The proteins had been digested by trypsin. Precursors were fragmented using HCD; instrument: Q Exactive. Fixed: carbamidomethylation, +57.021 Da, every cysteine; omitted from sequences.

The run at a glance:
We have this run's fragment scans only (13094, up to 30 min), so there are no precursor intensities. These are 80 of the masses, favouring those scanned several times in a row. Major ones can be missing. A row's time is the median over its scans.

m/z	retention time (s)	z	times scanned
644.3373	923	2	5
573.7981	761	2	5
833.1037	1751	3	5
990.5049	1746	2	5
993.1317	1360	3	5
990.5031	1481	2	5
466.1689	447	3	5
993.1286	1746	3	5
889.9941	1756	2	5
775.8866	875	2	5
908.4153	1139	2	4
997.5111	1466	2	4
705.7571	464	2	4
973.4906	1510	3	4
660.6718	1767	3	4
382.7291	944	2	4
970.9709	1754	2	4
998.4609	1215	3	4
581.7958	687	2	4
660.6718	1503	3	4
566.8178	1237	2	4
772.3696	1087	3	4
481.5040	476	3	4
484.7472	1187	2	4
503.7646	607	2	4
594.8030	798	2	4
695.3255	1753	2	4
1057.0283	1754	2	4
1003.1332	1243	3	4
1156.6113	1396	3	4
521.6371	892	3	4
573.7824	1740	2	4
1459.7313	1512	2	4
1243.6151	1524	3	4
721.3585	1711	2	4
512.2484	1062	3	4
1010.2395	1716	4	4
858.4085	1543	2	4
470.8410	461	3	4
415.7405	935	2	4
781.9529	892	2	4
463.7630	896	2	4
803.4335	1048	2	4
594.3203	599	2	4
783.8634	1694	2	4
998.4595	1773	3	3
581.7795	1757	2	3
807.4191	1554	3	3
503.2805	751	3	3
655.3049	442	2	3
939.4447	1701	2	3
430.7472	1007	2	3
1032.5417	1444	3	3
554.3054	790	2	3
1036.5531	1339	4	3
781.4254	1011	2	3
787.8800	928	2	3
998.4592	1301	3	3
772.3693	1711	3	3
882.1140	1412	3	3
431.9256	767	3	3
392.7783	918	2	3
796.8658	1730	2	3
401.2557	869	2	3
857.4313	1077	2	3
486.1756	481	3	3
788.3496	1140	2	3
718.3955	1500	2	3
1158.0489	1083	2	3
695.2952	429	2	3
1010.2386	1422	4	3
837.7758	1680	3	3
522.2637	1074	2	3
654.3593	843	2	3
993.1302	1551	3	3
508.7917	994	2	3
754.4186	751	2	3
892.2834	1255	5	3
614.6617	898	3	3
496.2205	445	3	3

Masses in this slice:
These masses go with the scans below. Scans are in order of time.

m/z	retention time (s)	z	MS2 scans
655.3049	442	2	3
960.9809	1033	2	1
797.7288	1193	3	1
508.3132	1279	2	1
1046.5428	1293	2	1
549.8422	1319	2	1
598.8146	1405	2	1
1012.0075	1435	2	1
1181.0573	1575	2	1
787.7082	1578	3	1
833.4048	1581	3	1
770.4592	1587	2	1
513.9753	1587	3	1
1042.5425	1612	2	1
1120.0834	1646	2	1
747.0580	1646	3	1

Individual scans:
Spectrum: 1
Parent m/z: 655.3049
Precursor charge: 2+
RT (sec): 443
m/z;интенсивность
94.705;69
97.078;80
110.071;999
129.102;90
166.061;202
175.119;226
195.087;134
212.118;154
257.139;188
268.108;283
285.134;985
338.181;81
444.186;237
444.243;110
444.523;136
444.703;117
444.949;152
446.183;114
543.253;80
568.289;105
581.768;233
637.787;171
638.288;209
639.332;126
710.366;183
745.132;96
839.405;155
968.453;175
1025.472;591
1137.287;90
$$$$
Fragment matches: y1 +R = 175.119, y5 = 568.289, y6 +A = 639.332, y7 +A = 710.366, y8 +E = 839.405, y9 +E = 968.453, y10 +G = 1025.472, y11^2+ +H = 581.768, b2 +FH = 285.134, a2 = 257.139, int. HG = 195.087, immonium H = 110.071
Possible peptides: {"FHGEEAAANAHR": 0.99}

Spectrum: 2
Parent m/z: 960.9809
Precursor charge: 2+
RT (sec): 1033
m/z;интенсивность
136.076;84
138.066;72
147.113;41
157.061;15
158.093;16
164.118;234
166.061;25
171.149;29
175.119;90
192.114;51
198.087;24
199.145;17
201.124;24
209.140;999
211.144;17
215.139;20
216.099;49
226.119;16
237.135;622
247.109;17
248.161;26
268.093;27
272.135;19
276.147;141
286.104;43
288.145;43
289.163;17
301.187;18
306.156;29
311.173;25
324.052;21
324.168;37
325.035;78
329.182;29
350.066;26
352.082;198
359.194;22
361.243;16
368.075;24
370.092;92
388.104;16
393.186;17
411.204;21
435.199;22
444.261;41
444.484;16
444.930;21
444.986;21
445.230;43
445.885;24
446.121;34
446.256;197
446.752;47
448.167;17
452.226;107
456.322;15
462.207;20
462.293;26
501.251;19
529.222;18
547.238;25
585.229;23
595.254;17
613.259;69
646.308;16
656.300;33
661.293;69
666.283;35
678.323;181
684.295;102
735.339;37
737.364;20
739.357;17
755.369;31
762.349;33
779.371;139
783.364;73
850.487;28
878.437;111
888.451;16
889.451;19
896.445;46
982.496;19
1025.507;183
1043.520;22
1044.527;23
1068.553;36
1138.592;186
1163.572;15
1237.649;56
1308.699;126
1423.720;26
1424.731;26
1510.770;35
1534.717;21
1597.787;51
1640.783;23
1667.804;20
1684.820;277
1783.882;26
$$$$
Fragment matches: y1 +R = 175.119, y2 +N = 289.163, y3 +Y = 452.226, y5 +PE = 678.323, y6 +T = 779.371, y7 +V = 878.437, y8 +F = 1025.507, y9 +L = 1138.592, y11 +AV = 1308.699, y12 +D = 1423.720, y13 +S = 1510.770, y14 +S = 1597.787, y15 +S = 1684.820, y16 +V = 1783.882, b2 +HV = 237.135, b3 +S = 324.168, b4 +S = 411.204, b6 +SD = 613.259, b7 +A = 684.295, b8 +V = 783.364, b9 +L = 896.445, b10 +F = 1043.520, y1-NH3 = 158.093, y2-NH3 = 272.135, y3-NH3 = 435.199, y5-NH3 = 661.293, y6-NH3 = 762.349, y15-NH3 = 1667.804, b3-H2O = 306.156, b4-H2O = 393.186, b6-H2O = 595.254, b7-H2O = 666.283, a2 = 209.140, a7 = 656.300, a8 = 755.369, int. VT = 201.124, immonium Y = 136.076, b10 13C = 1044.527, y12 13C = 1424.731
Possible peptides: {"HVSSSDAVLFVTPEYNR": 0.99}

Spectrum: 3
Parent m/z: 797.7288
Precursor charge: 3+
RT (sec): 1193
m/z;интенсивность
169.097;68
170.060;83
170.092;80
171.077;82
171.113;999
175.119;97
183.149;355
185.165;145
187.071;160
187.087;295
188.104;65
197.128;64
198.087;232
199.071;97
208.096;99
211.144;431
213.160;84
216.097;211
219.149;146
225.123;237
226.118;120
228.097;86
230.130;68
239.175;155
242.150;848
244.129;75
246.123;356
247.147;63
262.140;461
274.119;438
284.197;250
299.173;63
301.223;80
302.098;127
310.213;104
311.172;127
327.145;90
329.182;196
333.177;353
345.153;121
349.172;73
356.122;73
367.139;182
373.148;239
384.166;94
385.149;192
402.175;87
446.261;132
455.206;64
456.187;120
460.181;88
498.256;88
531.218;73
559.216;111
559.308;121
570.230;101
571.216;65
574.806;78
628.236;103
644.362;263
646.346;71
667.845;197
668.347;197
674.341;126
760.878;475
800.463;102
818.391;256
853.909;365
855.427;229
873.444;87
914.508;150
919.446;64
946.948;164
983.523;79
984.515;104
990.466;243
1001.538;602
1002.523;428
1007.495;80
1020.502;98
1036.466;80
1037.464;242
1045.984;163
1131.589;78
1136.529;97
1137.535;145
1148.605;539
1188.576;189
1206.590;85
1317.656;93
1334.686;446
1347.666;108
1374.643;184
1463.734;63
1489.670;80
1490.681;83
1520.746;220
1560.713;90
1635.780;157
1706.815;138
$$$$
Fragment matches: nothing assigned
Possible peptides: no reliable match

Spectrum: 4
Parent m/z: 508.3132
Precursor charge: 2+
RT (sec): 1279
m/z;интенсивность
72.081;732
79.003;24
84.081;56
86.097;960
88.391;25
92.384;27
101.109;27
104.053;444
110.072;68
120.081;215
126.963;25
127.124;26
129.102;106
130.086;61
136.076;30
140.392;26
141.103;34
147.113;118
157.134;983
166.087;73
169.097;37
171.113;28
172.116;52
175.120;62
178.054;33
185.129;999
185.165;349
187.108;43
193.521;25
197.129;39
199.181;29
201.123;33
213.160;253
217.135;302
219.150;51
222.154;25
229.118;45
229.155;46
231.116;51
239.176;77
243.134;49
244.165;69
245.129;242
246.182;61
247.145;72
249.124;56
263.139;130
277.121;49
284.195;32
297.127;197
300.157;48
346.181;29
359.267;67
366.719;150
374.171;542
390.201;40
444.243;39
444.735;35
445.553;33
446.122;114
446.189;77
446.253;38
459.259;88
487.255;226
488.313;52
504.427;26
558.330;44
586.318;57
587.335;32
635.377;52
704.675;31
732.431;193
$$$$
Fragment matches: y1 +K = 147.113, y2 +V = 246.182, y3 +I = 359.267, y4 +E = 488.313, y5 +F = 635.377, y6 +P = 732.431, y6^2+ = 366.719, b2 +AL = 185.129, b3 +V = 284.195, y1-H2O = 129.102, y1-NH3 = 130.086, y2-NH3 = 229.155, a2 = 157.134, int. LV-CO = 185.165, int. VP = 197.129, int. LV = 213.160, int. PF-CO = 217.135, int. EI = 243.134, int. PF = 245.129, int. FE-CO = 249.124, int. FE = 277.121, int. PFE = 374.171, int. FEI = 390.201, int. PFEI = 487.255, immonium V = 72.081, immonium K-NH3 = 84.081, immonium L/I = 86.097, immonium K = 101.109, immonium F = 120.081
Possible peptides: {"ALVPFEIVK": 0.99}

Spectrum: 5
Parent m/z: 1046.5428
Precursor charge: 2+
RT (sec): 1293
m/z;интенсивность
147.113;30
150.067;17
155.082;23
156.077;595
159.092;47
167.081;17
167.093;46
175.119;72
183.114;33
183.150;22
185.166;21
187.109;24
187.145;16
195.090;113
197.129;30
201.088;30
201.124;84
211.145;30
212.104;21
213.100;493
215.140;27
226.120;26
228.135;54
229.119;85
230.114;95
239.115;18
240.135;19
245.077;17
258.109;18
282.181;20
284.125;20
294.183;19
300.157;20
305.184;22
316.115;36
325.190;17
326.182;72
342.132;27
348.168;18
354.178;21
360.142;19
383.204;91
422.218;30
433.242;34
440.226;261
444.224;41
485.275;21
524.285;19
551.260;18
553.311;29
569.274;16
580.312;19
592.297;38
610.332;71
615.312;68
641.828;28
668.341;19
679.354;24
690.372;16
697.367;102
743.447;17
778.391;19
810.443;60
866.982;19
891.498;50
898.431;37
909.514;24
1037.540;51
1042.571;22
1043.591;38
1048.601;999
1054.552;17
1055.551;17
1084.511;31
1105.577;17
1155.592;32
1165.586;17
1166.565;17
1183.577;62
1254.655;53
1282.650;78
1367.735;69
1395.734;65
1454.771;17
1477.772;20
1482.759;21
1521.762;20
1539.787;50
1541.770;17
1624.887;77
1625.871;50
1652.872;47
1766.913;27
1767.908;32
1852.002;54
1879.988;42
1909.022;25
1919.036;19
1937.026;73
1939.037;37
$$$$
Fragment matches: y1 +H = 156.077, y2 +G = 213.100, y3 +L = 326.182, y4 +G = 383.204, y5 +G = 440.226, y6 +I = 553.311, y7 +G = 610.332, y8 +S = 697.367, y9 +I = 810.443, y10 +V = 909.514, y15 = 1477.772, y17^2+ +VR = 866.982, b3 +ETE = 360.142, b5 +VR = 615.312, b8 +PGE = 898.431, b9 +W = 1084.511, b10 +V = 1183.577, b10^2+ = 592.297, b11 +V = 1282.650, b11^2+ = 641.828, b12 +I = 1395.734, b13 +S = 1482.759, b14 +G = 1539.787, b15 +I = 1652.872, b17 +GG = 1766.913, b18 +L = 1879.988, b19 +G = 1937.026, y2-H2O = 195.090, y8-H2O = 679.354, y10-H2O = 891.498, b3-H2O = 342.132, b10-NH3 = 1166.565, b14-H2O = 1521.762, a11 = 1254.655, a12 = 1367.735, a13 = 1454.771, a18 = 1852.002, a19 = 1909.022, prec-H2O^2+ = 1037.540, int. PG = 155.082, int. IS-H2O = 183.114, int. IS = 201.124, int. GIG = 228.135, int. EV = 229.119, int. PGE = 284.125, int. PGEWV = 569.274, int. PGEWVV = 668.341, immonium W = 159.092, b17 13C = 1767.908
Possible peptides: {"ETEVRPGEWVVISGIGGLGH": 0.99}

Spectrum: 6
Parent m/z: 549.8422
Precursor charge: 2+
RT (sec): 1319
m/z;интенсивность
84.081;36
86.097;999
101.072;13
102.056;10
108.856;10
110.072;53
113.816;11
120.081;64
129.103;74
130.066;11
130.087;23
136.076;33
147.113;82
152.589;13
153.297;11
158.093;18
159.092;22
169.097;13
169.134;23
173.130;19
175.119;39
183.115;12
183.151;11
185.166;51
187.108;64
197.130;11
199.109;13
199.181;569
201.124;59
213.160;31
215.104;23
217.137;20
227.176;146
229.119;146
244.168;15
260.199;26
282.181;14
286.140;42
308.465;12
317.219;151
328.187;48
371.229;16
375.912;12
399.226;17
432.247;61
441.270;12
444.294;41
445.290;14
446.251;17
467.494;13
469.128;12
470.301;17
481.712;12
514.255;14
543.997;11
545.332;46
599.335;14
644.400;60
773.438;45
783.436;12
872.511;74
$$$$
Fragment matches: y1 +K = 147.113, y2 +L = 260.199, y3 +G = 317.219, y4 +D = 432.247, y5 +L = 545.332, y6 +V = 644.400, y7 +E = 773.438, y8 +V = 872.511, b2 +LI = 227.176, y1-H2O = 129.103, y1-NH3 = 130.087, a2 = 199.181, int. IV-CO = 185.166, int. VE-CO = 201.124, int. IV = 213.160, int. VE = 229.119, int. LDG = 286.140, int. VEV = 328.187, int. LDGL = 399.226, int. IVEV = 441.270, immonium K-NH3 = 84.081, immonium L/I = 86.097, immonium E = 102.056
Possible peptides: {"LIVEVLDGLK": 0.99}

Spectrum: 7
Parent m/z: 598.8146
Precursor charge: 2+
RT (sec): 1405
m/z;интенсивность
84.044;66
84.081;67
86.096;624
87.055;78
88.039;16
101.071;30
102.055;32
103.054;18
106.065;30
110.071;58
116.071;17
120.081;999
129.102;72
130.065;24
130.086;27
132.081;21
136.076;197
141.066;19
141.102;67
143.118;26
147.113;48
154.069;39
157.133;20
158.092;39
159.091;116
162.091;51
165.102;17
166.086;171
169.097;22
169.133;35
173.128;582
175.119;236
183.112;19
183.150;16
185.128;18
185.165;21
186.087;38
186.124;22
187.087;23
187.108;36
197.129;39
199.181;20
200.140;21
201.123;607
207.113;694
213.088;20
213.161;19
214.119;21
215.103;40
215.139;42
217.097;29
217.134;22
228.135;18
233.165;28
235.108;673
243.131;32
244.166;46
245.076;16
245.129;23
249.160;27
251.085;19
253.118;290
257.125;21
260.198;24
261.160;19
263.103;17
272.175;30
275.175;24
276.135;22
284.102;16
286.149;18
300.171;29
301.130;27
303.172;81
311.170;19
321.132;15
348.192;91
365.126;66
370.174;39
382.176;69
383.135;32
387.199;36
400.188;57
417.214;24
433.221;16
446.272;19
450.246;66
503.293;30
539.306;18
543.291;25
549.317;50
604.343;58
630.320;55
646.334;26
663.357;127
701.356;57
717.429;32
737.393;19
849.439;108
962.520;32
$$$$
Fragment matches: y1 +R = 175.119, y3 +FQ = 450.246, y4 +V = 549.317, y5 +N = 663.357, y6 +W = 849.439, y7 +L = 962.520, b2 +SF = 235.108, b3 +L = 348.192, y1-NH3 = 158.092, y2-NH3 = 286.149, y3-NH3 = 433.221, y5-NH3 = 646.334, b2-H2O = 217.097, a2 = 207.113, int. NV-CO = 186.124, int. NV = 214.119, int. FL-CO = 233.165, int. FL = 261.160, int. LW-CO = 272.175, int. FQ = 276.135, int. LW = 300.171, int. WN = 301.130, immonium Q-NH3 = 84.044, immonium L/I = 86.096, immonium N = 87.055, immonium Q = 101.071, immonium F = 120.081, immonium W = 159.091
Possible peptides: {"SFLWNVFQR": 0.99}

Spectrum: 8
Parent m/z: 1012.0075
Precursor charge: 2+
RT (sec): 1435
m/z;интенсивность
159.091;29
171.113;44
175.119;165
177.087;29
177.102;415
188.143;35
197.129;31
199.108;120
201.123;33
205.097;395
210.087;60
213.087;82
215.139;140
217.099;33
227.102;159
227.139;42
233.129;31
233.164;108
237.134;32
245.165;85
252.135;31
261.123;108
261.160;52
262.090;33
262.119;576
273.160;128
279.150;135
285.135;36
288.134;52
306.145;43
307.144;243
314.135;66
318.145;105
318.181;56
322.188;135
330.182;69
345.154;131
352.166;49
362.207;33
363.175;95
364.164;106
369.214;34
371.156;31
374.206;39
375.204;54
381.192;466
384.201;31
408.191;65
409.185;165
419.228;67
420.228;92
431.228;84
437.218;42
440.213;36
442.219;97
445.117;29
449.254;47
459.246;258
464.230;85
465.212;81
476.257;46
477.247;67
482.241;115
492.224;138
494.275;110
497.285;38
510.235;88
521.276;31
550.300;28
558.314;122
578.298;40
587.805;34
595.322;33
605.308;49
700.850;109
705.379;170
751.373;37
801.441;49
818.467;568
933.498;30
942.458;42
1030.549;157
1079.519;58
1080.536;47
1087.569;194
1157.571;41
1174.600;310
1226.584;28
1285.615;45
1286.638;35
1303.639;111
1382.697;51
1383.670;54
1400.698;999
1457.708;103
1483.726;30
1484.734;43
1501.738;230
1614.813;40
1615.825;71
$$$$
Fragment matches: y1 +R = 175.119, y2 +F = 322.188, y3 +H = 459.246, y4 +V = 558.314, y5 +F = 705.379, y6 +L = 818.467, y7 +D = 933.498, y8 +P = 1030.549, y9 +G = 1087.569, y10 +S = 1174.600, y10^2+ = 587.805, y11 +E = 1303.639, y12 +P = 1400.698, y12^2+ = 700.850, y13 +T = 1501.738, y13^2+ = 751.373, y14 +I = 1614.813, b2 +GF = 205.097, b3 +G = 262.119, b4 +F = 409.185, y3-NH3 = 442.219, y6-NH3 = 801.441, y10-NH3 = 1157.571, y12-H2O = 1382.697, y12-NH3 = 1383.670, y13-H2O = 1483.726, b6-H2O = 605.308, a2 = 177.102, a4 = 381.192, int. TP-CO = 171.113, int. IT-H2O = 197.129, int. TP = 199.108, int. PD = 213.087, int. IT = 215.139, int. PE = 227.102, int. FI-CO = 233.164, int. VH = 237.134, int. FI = 261.160, int. HF = 285.135, int. PES = 314.135, int. GFI = 318.181, int. FGF = 352.166, int. FIT = 362.207, int. PESG = 371.156, int. FVH = 384.201, int. GFIT = 419.228, int. LFVH = 497.285, y13-H2O 13C = 1484.734, y14 13C = 1615.825
Possible peptides: {"GFGFITPESGPDLFVHFR": 0.99}

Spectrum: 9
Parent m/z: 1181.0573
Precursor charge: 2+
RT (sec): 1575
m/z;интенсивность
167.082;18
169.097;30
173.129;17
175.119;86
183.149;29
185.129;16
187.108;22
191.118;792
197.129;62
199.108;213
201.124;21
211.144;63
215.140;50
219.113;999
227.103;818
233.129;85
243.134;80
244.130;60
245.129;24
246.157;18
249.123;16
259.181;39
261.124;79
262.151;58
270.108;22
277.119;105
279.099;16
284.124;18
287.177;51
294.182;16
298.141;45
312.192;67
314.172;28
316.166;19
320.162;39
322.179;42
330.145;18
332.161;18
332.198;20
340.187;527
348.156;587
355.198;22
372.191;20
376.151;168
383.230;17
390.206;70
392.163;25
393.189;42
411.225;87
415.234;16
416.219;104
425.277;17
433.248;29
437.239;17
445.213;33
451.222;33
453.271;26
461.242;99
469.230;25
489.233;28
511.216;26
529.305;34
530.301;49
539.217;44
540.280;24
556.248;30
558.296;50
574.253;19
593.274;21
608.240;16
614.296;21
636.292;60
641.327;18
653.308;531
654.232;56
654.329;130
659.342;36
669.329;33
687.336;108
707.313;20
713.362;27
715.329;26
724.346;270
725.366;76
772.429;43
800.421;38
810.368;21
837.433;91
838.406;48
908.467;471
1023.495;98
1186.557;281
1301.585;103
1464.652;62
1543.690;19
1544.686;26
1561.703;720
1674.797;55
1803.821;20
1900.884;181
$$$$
Fragment matches: y1 +R = 175.119, y2 +S = 262.151, y3 +M = 393.189, y5 +PY = 653.308, y6 +A = 724.346, y7 +L = 837.433, y8 +A = 908.467, y9 +D = 1023.495, y10 +Y = 1186.557, y11 +D = 1301.585, y12 +Y = 1464.652, y13 +P = 1561.703, y14 +L = 1674.797, y15 +E = 1803.821, y16 +P = 1900.884, b2 +AF = 219.113, b3 +E = 348.156, b4 +L = 461.242, b5 +P = 558.296, b6 +E = 687.336, b7 +L = 800.421, y6-NH3 = 707.313, y13-H2O = 1543.690, y13-NH3 = 1544.686, b3-H2O = 330.145, b5-H2O = 540.280, b6-H2O = 669.329, a2 = 191.118, a3 = 320.162, a4 = 433.248, a5 = 530.301, a6 = 659.342, a7 = 772.429, int. AP = 169.097, int. LP-CO = 183.149, int. AL = 185.129, int. PE-CO = 199.108, int. LP = 211.144, int. EL-CO = 215.140, int. PE = 227.103, int. PY-CO = 233.129, int. EL = 243.134, int. FE-CO = 249.123, int. PY = 261.124, int. FE = 277.119, int. YD = 279.099, int. ELP-H2O = 322.179, int. APY = 332.161, int. ELP = 340.187, int. FEL-H2O = 372.191, int. PYD = 376.151, int. FEL = 390.206, int. PYM = 392.163, int. PELP = 437.239, int. LPEL = 453.271, int. ELPE = 469.230, int. LPYD = 489.233, int. PYDY = 539.217, int. PELPYD = 715.329
Possible peptides: {"AFELPELPYDYDALAPYMSR": 0.99}

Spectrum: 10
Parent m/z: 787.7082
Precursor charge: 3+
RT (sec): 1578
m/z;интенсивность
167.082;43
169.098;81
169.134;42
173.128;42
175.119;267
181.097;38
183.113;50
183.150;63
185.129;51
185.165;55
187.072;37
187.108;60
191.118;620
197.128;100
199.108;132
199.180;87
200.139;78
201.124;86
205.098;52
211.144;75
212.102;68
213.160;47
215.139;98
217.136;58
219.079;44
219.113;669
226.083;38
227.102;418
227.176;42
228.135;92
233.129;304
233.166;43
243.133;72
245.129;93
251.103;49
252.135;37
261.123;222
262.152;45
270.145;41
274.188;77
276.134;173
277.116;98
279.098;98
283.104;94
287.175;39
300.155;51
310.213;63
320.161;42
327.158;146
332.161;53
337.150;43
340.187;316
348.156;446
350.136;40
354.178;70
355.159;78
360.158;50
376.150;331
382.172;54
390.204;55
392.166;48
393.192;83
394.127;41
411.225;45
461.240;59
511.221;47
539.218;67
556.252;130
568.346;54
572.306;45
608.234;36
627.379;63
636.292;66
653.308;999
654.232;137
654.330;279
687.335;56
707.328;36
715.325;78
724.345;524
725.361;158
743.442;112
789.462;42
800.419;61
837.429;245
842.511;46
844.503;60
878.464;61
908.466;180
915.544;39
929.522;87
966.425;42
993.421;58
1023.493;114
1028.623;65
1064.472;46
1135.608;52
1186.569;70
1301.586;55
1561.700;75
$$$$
Same neutral mass as scan 9, at another charge and at about the same time. Recurring here: scan 9's y3, y5, y6, y7, y8, y9, y11 and y13.
Fragment matches: y1 +R = 175.119, y2 +S = 262.152, y3 +M = 393.192, y4 +Y = 556.252, y5 +P = 653.308, y5^2+ = 327.158, y6 +A = 724.345, y7 +L = 837.429, y8 +A = 908.466, y9 +D = 1023.493, y11 +DY = 1301.586, y13 +PY = 1561.700, b2 +AF = 219.113, b3 +E = 348.156, b4 +L = 461.240, b6 +PE = 687.335, b7 +L = 800.419, a2 = 191.118, a3 = 320.161, int. AP = 169.098, int. LP-CO = 183.150, int. AL = 185.129, int. DA = 187.072, int. PE-CO = 199.108, int. LP = 211.144, int. EL-CO = 215.139, int. MS = 219.079, int. PE = 227.102, int. PY-CO = 233.129, int. EL = 243.133, int. YD-CO = 251.103, int. PY = 261.123, int. FE = 277.116, int. YD = 279.098, int. DAL = 300.155, int. APY = 332.161, int. ELP = 340.187, int. YDA = 350.136, int. PYD = 376.150, int. FEL = 390.204, int. PYM = 392.166, int. DYD = 394.127, int. PYDY = 539.218, int. PELPYD = 715.325
Possible peptides: {"AFELPELPYDYDALAPYMSR": 0.99}

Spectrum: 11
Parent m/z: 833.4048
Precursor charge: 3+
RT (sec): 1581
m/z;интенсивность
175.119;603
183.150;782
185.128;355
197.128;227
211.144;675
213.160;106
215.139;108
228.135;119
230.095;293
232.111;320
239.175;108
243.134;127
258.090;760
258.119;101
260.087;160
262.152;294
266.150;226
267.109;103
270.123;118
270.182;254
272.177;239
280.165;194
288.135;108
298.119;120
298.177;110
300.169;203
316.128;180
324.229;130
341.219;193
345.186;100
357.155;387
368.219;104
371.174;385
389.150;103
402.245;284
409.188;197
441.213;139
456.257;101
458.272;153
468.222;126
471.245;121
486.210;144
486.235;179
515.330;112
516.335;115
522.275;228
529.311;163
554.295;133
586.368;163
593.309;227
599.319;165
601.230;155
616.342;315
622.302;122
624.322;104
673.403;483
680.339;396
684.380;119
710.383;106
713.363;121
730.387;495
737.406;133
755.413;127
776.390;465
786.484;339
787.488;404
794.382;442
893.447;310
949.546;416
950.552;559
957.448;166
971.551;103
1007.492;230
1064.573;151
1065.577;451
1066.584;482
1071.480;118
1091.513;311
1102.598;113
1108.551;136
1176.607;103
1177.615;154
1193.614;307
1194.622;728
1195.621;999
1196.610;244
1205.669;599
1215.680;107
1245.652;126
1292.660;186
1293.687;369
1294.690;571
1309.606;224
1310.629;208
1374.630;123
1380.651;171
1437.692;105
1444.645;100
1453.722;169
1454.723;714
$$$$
Fragment matches: y1 +R = 175.119, y2 +S = 262.152, y3 +M[+15.9949] = 409.188, y4 +L = 522.275, y5 +A = 593.309, y6 +S = 680.339, y7 +N = 794.382, y8 +Y = 957.448, y9 +N = 1071.480, y14 = 1444.645, b4 = 486.235, b5 +L = 599.319, b7 +GV = 755.413, y3-CH4SO = 345.186, y4-CH4SO = 458.272, y5-CH4SO = 529.311, y6-CH4SO = 616.342, y7-CH4SO = 730.387, y8-CH4SO = 893.447, y9-CH4SO = 1007.492, y13-CH4SO = 1309.606, y14-CH4SO = 1380.651, y20-NH3^2+ = 1091.513, b4-H2O = 468.222, b7-H2O = 737.406
Possible peptides: {"GLEWLGVIWAGGSTNYNSALM[+15.9949]SR": 0.90}
Another precursor seems to contribute: LPCVEDYLSAILNR (2+, m/z 831.93): b2 = 211.144, b3 = 371.174, y3 = 402.245, y4 = 515.330, y5 = 586.368, y6 = 673.403, y7 = 786.484, y8 = 949.546, y9 = 1064.573, y10 = 1193.614

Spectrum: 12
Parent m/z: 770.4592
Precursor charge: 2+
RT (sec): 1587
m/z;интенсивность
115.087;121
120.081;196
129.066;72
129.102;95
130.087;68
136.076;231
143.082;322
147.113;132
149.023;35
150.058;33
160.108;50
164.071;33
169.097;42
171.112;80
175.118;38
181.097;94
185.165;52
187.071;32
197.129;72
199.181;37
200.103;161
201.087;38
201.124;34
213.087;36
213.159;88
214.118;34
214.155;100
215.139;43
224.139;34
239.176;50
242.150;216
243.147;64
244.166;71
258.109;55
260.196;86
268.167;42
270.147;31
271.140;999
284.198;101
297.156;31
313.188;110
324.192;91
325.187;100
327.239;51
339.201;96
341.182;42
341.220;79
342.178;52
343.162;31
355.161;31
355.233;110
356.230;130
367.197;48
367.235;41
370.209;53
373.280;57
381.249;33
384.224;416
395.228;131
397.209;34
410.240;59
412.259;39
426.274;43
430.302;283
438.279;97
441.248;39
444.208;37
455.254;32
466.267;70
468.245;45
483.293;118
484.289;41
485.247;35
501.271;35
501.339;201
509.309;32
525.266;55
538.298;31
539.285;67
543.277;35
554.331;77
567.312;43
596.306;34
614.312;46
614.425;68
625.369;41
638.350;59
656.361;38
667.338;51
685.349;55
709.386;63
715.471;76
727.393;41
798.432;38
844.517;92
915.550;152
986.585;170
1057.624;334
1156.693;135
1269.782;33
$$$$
Fragment matches: y1 +K = 147.113, y2 +I = 260.196, y3 +L = 373.280, y4 +G = 430.302, y5 +A = 501.339, y6 +I = 614.425, y7 +T = 715.471, y8 +E = 844.517, y9 +A = 915.550, y10 +A = 986.585, y11 +A = 1057.624, y12 +V = 1156.693, y13 +L = 1269.782, b2 +AA = 143.082, b3 +Q = 271.140, b4 +L = 384.224, b5 +V = 483.293, b6 +A = 554.331, b7 +A = 625.369, y1-H2O = 129.102, y1-NH3 = 130.087, b4-NH3 = 367.197, b5-NH3 = 466.267, a2 = 115.087, a3 = 243.147, a4 = 356.230, int. AG = 129.066, int. VA = 171.112, int. LV-CO = 185.165, int. TI-H2O = 197.129, int. AQ = 200.103, int. AE = 201.087, int. LV = 213.159, int. AAA = 214.118, int. QL-CO = 214.155, int. TI = 215.139, int. QL = 242.150, int. LVA = 284.198, int. AQL = 313.188, int. QLV = 341.220, int. AAAE = 343.162, int. LVAA = 355.233, int. AQLV = 412.259
Possible peptides: {"AAQLVAAAETIAGLIK": 0.99}

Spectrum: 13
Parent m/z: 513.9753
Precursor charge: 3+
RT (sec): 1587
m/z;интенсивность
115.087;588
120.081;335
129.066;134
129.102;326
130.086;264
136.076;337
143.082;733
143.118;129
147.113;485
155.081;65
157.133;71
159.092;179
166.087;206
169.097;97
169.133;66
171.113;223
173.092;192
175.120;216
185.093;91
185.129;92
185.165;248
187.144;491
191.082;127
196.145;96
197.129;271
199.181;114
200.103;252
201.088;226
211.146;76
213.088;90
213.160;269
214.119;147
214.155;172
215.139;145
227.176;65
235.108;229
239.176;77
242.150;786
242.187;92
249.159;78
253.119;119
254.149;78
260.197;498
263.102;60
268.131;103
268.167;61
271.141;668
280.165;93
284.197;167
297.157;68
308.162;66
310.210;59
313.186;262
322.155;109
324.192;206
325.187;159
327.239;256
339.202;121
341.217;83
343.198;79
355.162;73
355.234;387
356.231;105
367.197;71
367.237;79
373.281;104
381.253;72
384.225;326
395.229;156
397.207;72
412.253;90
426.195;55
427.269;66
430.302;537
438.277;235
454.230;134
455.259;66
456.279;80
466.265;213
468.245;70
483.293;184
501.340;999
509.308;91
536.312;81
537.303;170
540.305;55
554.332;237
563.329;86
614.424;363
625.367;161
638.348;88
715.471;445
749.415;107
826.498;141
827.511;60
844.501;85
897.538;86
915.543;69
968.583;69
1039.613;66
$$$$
The same neutral mass as scan 12, in a different charge state and at about the same time. Recurring here: scan 12's y1, y2, y3, y4, y5, y6, y7 and y9.
Fragment matches: y1 +K = 147.113, y2 +I = 260.197, y3 +L = 373.281, y3^2+ = 187.144, y4 +G = 430.302, y5 +A = 501.340, y6 +I = 614.424, y7 +T = 715.471, y9 +AE = 915.543, b2 +AA = 143.082, b3 +Q = 271.141, b4 +L = 384.225, b5 +V = 483.293, b6 +A = 554.332, b7 +A = 625.367, y1-H2O = 129.102, y1-NH3 = 130.086, y2-H2O = 242.187, y8-H2O = 826.498, y9-H2O = 897.538, y10-H2O = 968.583, y11-H2O = 1039.613, b4-NH3 = 367.197, b5-NH3 = 466.265, b6-NH3 = 537.303, a2 = 115.087, a4 = 356.231, int. AG = 129.066, int. VA-CO = 143.118, int. IA-CO = 157.133, int. VA = 171.113, int. AE-CO = 173.092, int. IA = 185.129, int. LV-CO = 185.165, int. TI-H2O = 197.129, int. LI-CO = 199.181, int. AQ = 200.103, int. AE = 201.088, int. LV = 213.160, int. AAA = 214.119, int. QL-CO = 214.155, int. TI = 215.139, int. LI = 227.176, int. QL = 242.150, int. LVA = 284.197, int. AQL = 313.186, int. QLV = 341.217, int. TIAG = 343.198, int. LVAA = 355.234, int. AQLV = 412.253
Possible peptides: {"AAQLVAAAETIAGLIK": 0.99}

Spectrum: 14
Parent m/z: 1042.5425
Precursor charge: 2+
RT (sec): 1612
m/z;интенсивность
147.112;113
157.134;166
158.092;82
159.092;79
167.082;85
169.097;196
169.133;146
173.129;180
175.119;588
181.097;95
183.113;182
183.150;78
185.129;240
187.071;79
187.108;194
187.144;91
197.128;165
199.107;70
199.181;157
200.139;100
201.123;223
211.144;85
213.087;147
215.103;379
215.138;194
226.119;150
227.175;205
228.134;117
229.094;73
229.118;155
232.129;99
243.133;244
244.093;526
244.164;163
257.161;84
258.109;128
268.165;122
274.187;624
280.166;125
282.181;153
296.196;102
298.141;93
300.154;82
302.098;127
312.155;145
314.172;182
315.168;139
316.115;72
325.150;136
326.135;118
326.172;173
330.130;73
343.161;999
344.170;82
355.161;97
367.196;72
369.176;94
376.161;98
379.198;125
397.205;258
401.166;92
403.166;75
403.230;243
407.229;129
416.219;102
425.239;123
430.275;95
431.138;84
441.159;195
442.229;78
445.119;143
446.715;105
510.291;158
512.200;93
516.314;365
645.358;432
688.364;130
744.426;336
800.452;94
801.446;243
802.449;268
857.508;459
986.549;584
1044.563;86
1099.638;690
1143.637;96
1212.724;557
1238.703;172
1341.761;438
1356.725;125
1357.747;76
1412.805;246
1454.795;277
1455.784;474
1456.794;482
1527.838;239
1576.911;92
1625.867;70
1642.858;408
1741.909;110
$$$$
Fragment matches: y1 +R = 175.119, y2 +V = 274.187, y3 +E = 403.230, y4 +L = 516.314, y5 +E = 645.358, y6 +V = 744.426, y7 +L = 857.508, y8 +E = 986.549, y9 +L = 1099.638, y10 +L = 1212.724, y11 +E = 1341.761, y12 +A = 1412.805, y13 +D = 1527.838, y14 +D = 1642.858, y15 +V = 1741.909, b2 +VD = 215.103, b3 +Q = 343.161, b4 +V = 442.229, y1-NH3 = 158.092, y2-NH3 = 257.161, b3-H2O = 325.150, b3-NH3 = 326.135, a2 = 187.108, a3 = 315.168, int. DA = 187.071, int. LL-CO = 199.181, int. QV-CO = 200.139, int. VE-CO = 201.123, int. EL-CO = 215.138, int. LL = 227.175, int. QV = 228.134, int. VE = 229.118, int. EL = 243.133, int. DQ = 244.093, int. DDA = 302.098, int. AEL = 314.172, int. DAE = 316.115, int. VDD = 330.130, int. VDDA = 401.166, int. DDAE = 431.138
Possible peptides: {"VDQVDDAELLELVELEVR": 0.99}

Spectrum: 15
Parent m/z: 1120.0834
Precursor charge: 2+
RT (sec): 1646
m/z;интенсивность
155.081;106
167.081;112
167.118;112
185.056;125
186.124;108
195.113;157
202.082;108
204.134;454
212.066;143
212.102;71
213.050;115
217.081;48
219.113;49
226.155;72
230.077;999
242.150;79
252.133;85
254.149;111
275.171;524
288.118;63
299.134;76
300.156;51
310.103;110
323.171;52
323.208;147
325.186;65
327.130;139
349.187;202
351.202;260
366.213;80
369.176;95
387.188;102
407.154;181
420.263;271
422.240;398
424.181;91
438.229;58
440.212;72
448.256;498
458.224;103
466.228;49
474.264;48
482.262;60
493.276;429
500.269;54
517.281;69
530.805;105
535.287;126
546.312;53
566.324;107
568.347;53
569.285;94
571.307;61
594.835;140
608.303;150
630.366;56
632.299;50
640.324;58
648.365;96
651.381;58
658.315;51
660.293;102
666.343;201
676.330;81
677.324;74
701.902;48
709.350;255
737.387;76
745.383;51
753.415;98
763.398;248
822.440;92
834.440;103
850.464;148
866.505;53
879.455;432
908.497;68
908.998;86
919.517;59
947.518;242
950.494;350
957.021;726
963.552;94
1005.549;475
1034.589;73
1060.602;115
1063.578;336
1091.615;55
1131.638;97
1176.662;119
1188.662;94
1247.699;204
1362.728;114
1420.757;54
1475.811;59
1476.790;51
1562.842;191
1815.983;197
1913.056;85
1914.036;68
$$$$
Fragment matches: y2 +GK = 204.134, y3 +A = 275.171, y4 +F = 422.240, y5 +A = 493.276, y6 +D = 608.303, y7 +T = 709.350, y8 +L = 822.440, y9 +G = 879.455, y10 +A = 950.494, y11 +L = 1063.578, y12 +I = 1176.662, y13 +A = 1247.699, y14 +D = 1362.728, y15 +L = 1475.811, y16 +S = 1562.842, y19 +PGV = 1815.983, y19^2+ = 908.497, y20^2+ +P = 957.021, y21^2+ +P = 1005.549, b2 +DN = 230.077, b3 +P = 327.130, b4 +P = 424.181, b7 +PGV = 677.324, y2-H2O = 186.124, b2-H2O = 212.066, b2-NH3 = 213.050, b3-NH3 = 310.103, b4-NH3 = 407.154, b7-NH3 = 660.293, a2 = 202.082, a3 = 299.134, int. PG = 155.081, int. PP-CO = 167.118, int. PP = 195.113, int. NP = 212.102, int. TD = 217.081, int. AF = 219.113, int. LAG = 242.150, int. PPG = 252.133, int. PGV = 254.149, int. TDA = 288.118, int. LDA = 300.156, int. PPPG = 349.187, int. PPGV = 351.202, int. SLDA = 387.188, int. PPPGV = 448.256, int. PPPGVS = 535.287, y19^2+ 13C = 908.998
Possible peptides: {"DNPPPGVSLDAILAGLTDAFAGK": 0.99}

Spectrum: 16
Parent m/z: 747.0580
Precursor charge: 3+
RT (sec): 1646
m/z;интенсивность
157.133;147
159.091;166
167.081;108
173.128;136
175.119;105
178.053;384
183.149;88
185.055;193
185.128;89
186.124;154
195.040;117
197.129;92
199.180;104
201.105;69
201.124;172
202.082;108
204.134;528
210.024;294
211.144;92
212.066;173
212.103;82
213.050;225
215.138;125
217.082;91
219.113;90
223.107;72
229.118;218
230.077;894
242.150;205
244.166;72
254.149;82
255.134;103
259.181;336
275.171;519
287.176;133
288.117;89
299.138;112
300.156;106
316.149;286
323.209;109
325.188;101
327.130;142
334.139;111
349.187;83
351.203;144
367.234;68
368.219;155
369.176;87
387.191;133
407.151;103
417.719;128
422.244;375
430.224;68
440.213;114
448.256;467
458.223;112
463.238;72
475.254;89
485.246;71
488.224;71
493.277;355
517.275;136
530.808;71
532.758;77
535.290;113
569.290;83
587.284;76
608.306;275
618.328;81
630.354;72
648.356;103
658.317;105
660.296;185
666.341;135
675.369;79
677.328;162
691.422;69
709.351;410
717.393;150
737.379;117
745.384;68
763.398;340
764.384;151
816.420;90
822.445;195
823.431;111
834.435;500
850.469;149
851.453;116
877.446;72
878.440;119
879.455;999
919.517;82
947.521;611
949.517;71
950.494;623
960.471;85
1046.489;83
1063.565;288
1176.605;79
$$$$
The same neutral mass as scan 15, in a different charge state and at about the same time. Shared peaks include scan 15's y4, y5, y6, y7, y8, y9, y10 and y11.
Fragment matches: y2 +GK = 204.134, y3 +A = 275.171, y4 +F = 422.244, y5 +A = 493.277, y6 +D = 608.306, y7 +T = 709.351, y8 +L = 822.445, y9 +G = 879.455, y10 +A = 950.494, y11 +L = 1063.565, b2 +DN = 230.077, b3 +P = 327.130, b7 = 677.328, b9 +SL = 877.446, y2-H2O = 186.124, y18-NH3^2+ = 851.453, b2-H2O = 212.066, b2-NH3 = 213.050, b4-NH3 = 407.151, b7-NH3 = 660.296, b11-NH3 = 1046.489, a2 = 202.082, a3 = 299.138, int. LAG = 242.150, int. PGV = 254.149, int. TDA = 288.117, int. LDA = 300.156, int. SLD = 316.149, int. DAF = 334.139, int. PPPG = 349.187, int. PPGV = 351.203, int. PPPGV = 448.256, int. PPPGVS = 535.290, int. PGVSLD = 569.290
Possible peptides: {"DNPPPGVSLDAILAGLTDAFAGK": 0.99}

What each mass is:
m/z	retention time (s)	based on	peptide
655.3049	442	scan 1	FHGEEAAANAHR
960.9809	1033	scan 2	HVSSSDAVLFVTPEYNR
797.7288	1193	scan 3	unknown
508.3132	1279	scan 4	ALVPFEIVK
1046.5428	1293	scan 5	ETEVRPGEWVVISGIGGLGH
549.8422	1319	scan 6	LIVEVLDGLK
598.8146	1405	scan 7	SFLWNVFQR
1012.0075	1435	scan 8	GFGFITPESGPDLFVHFR
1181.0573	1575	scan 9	AFELPELPYDYDALAPYMSR
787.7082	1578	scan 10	AFELPELPYDYDALAPYMSR
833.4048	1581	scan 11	GLEWLGVIWAGGSTNYNSALM[+15.9949]SR
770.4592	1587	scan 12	AAQLVAAAETIAGLIK
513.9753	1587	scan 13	AAQLVAAAETIAGLIK
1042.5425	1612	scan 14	VDQVDDAELLELVELEVR
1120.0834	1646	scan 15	DNPPPGVSLDAILAGLTDAFAGK
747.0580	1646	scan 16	DNPPPGVSLDAILAGLTDAFAGK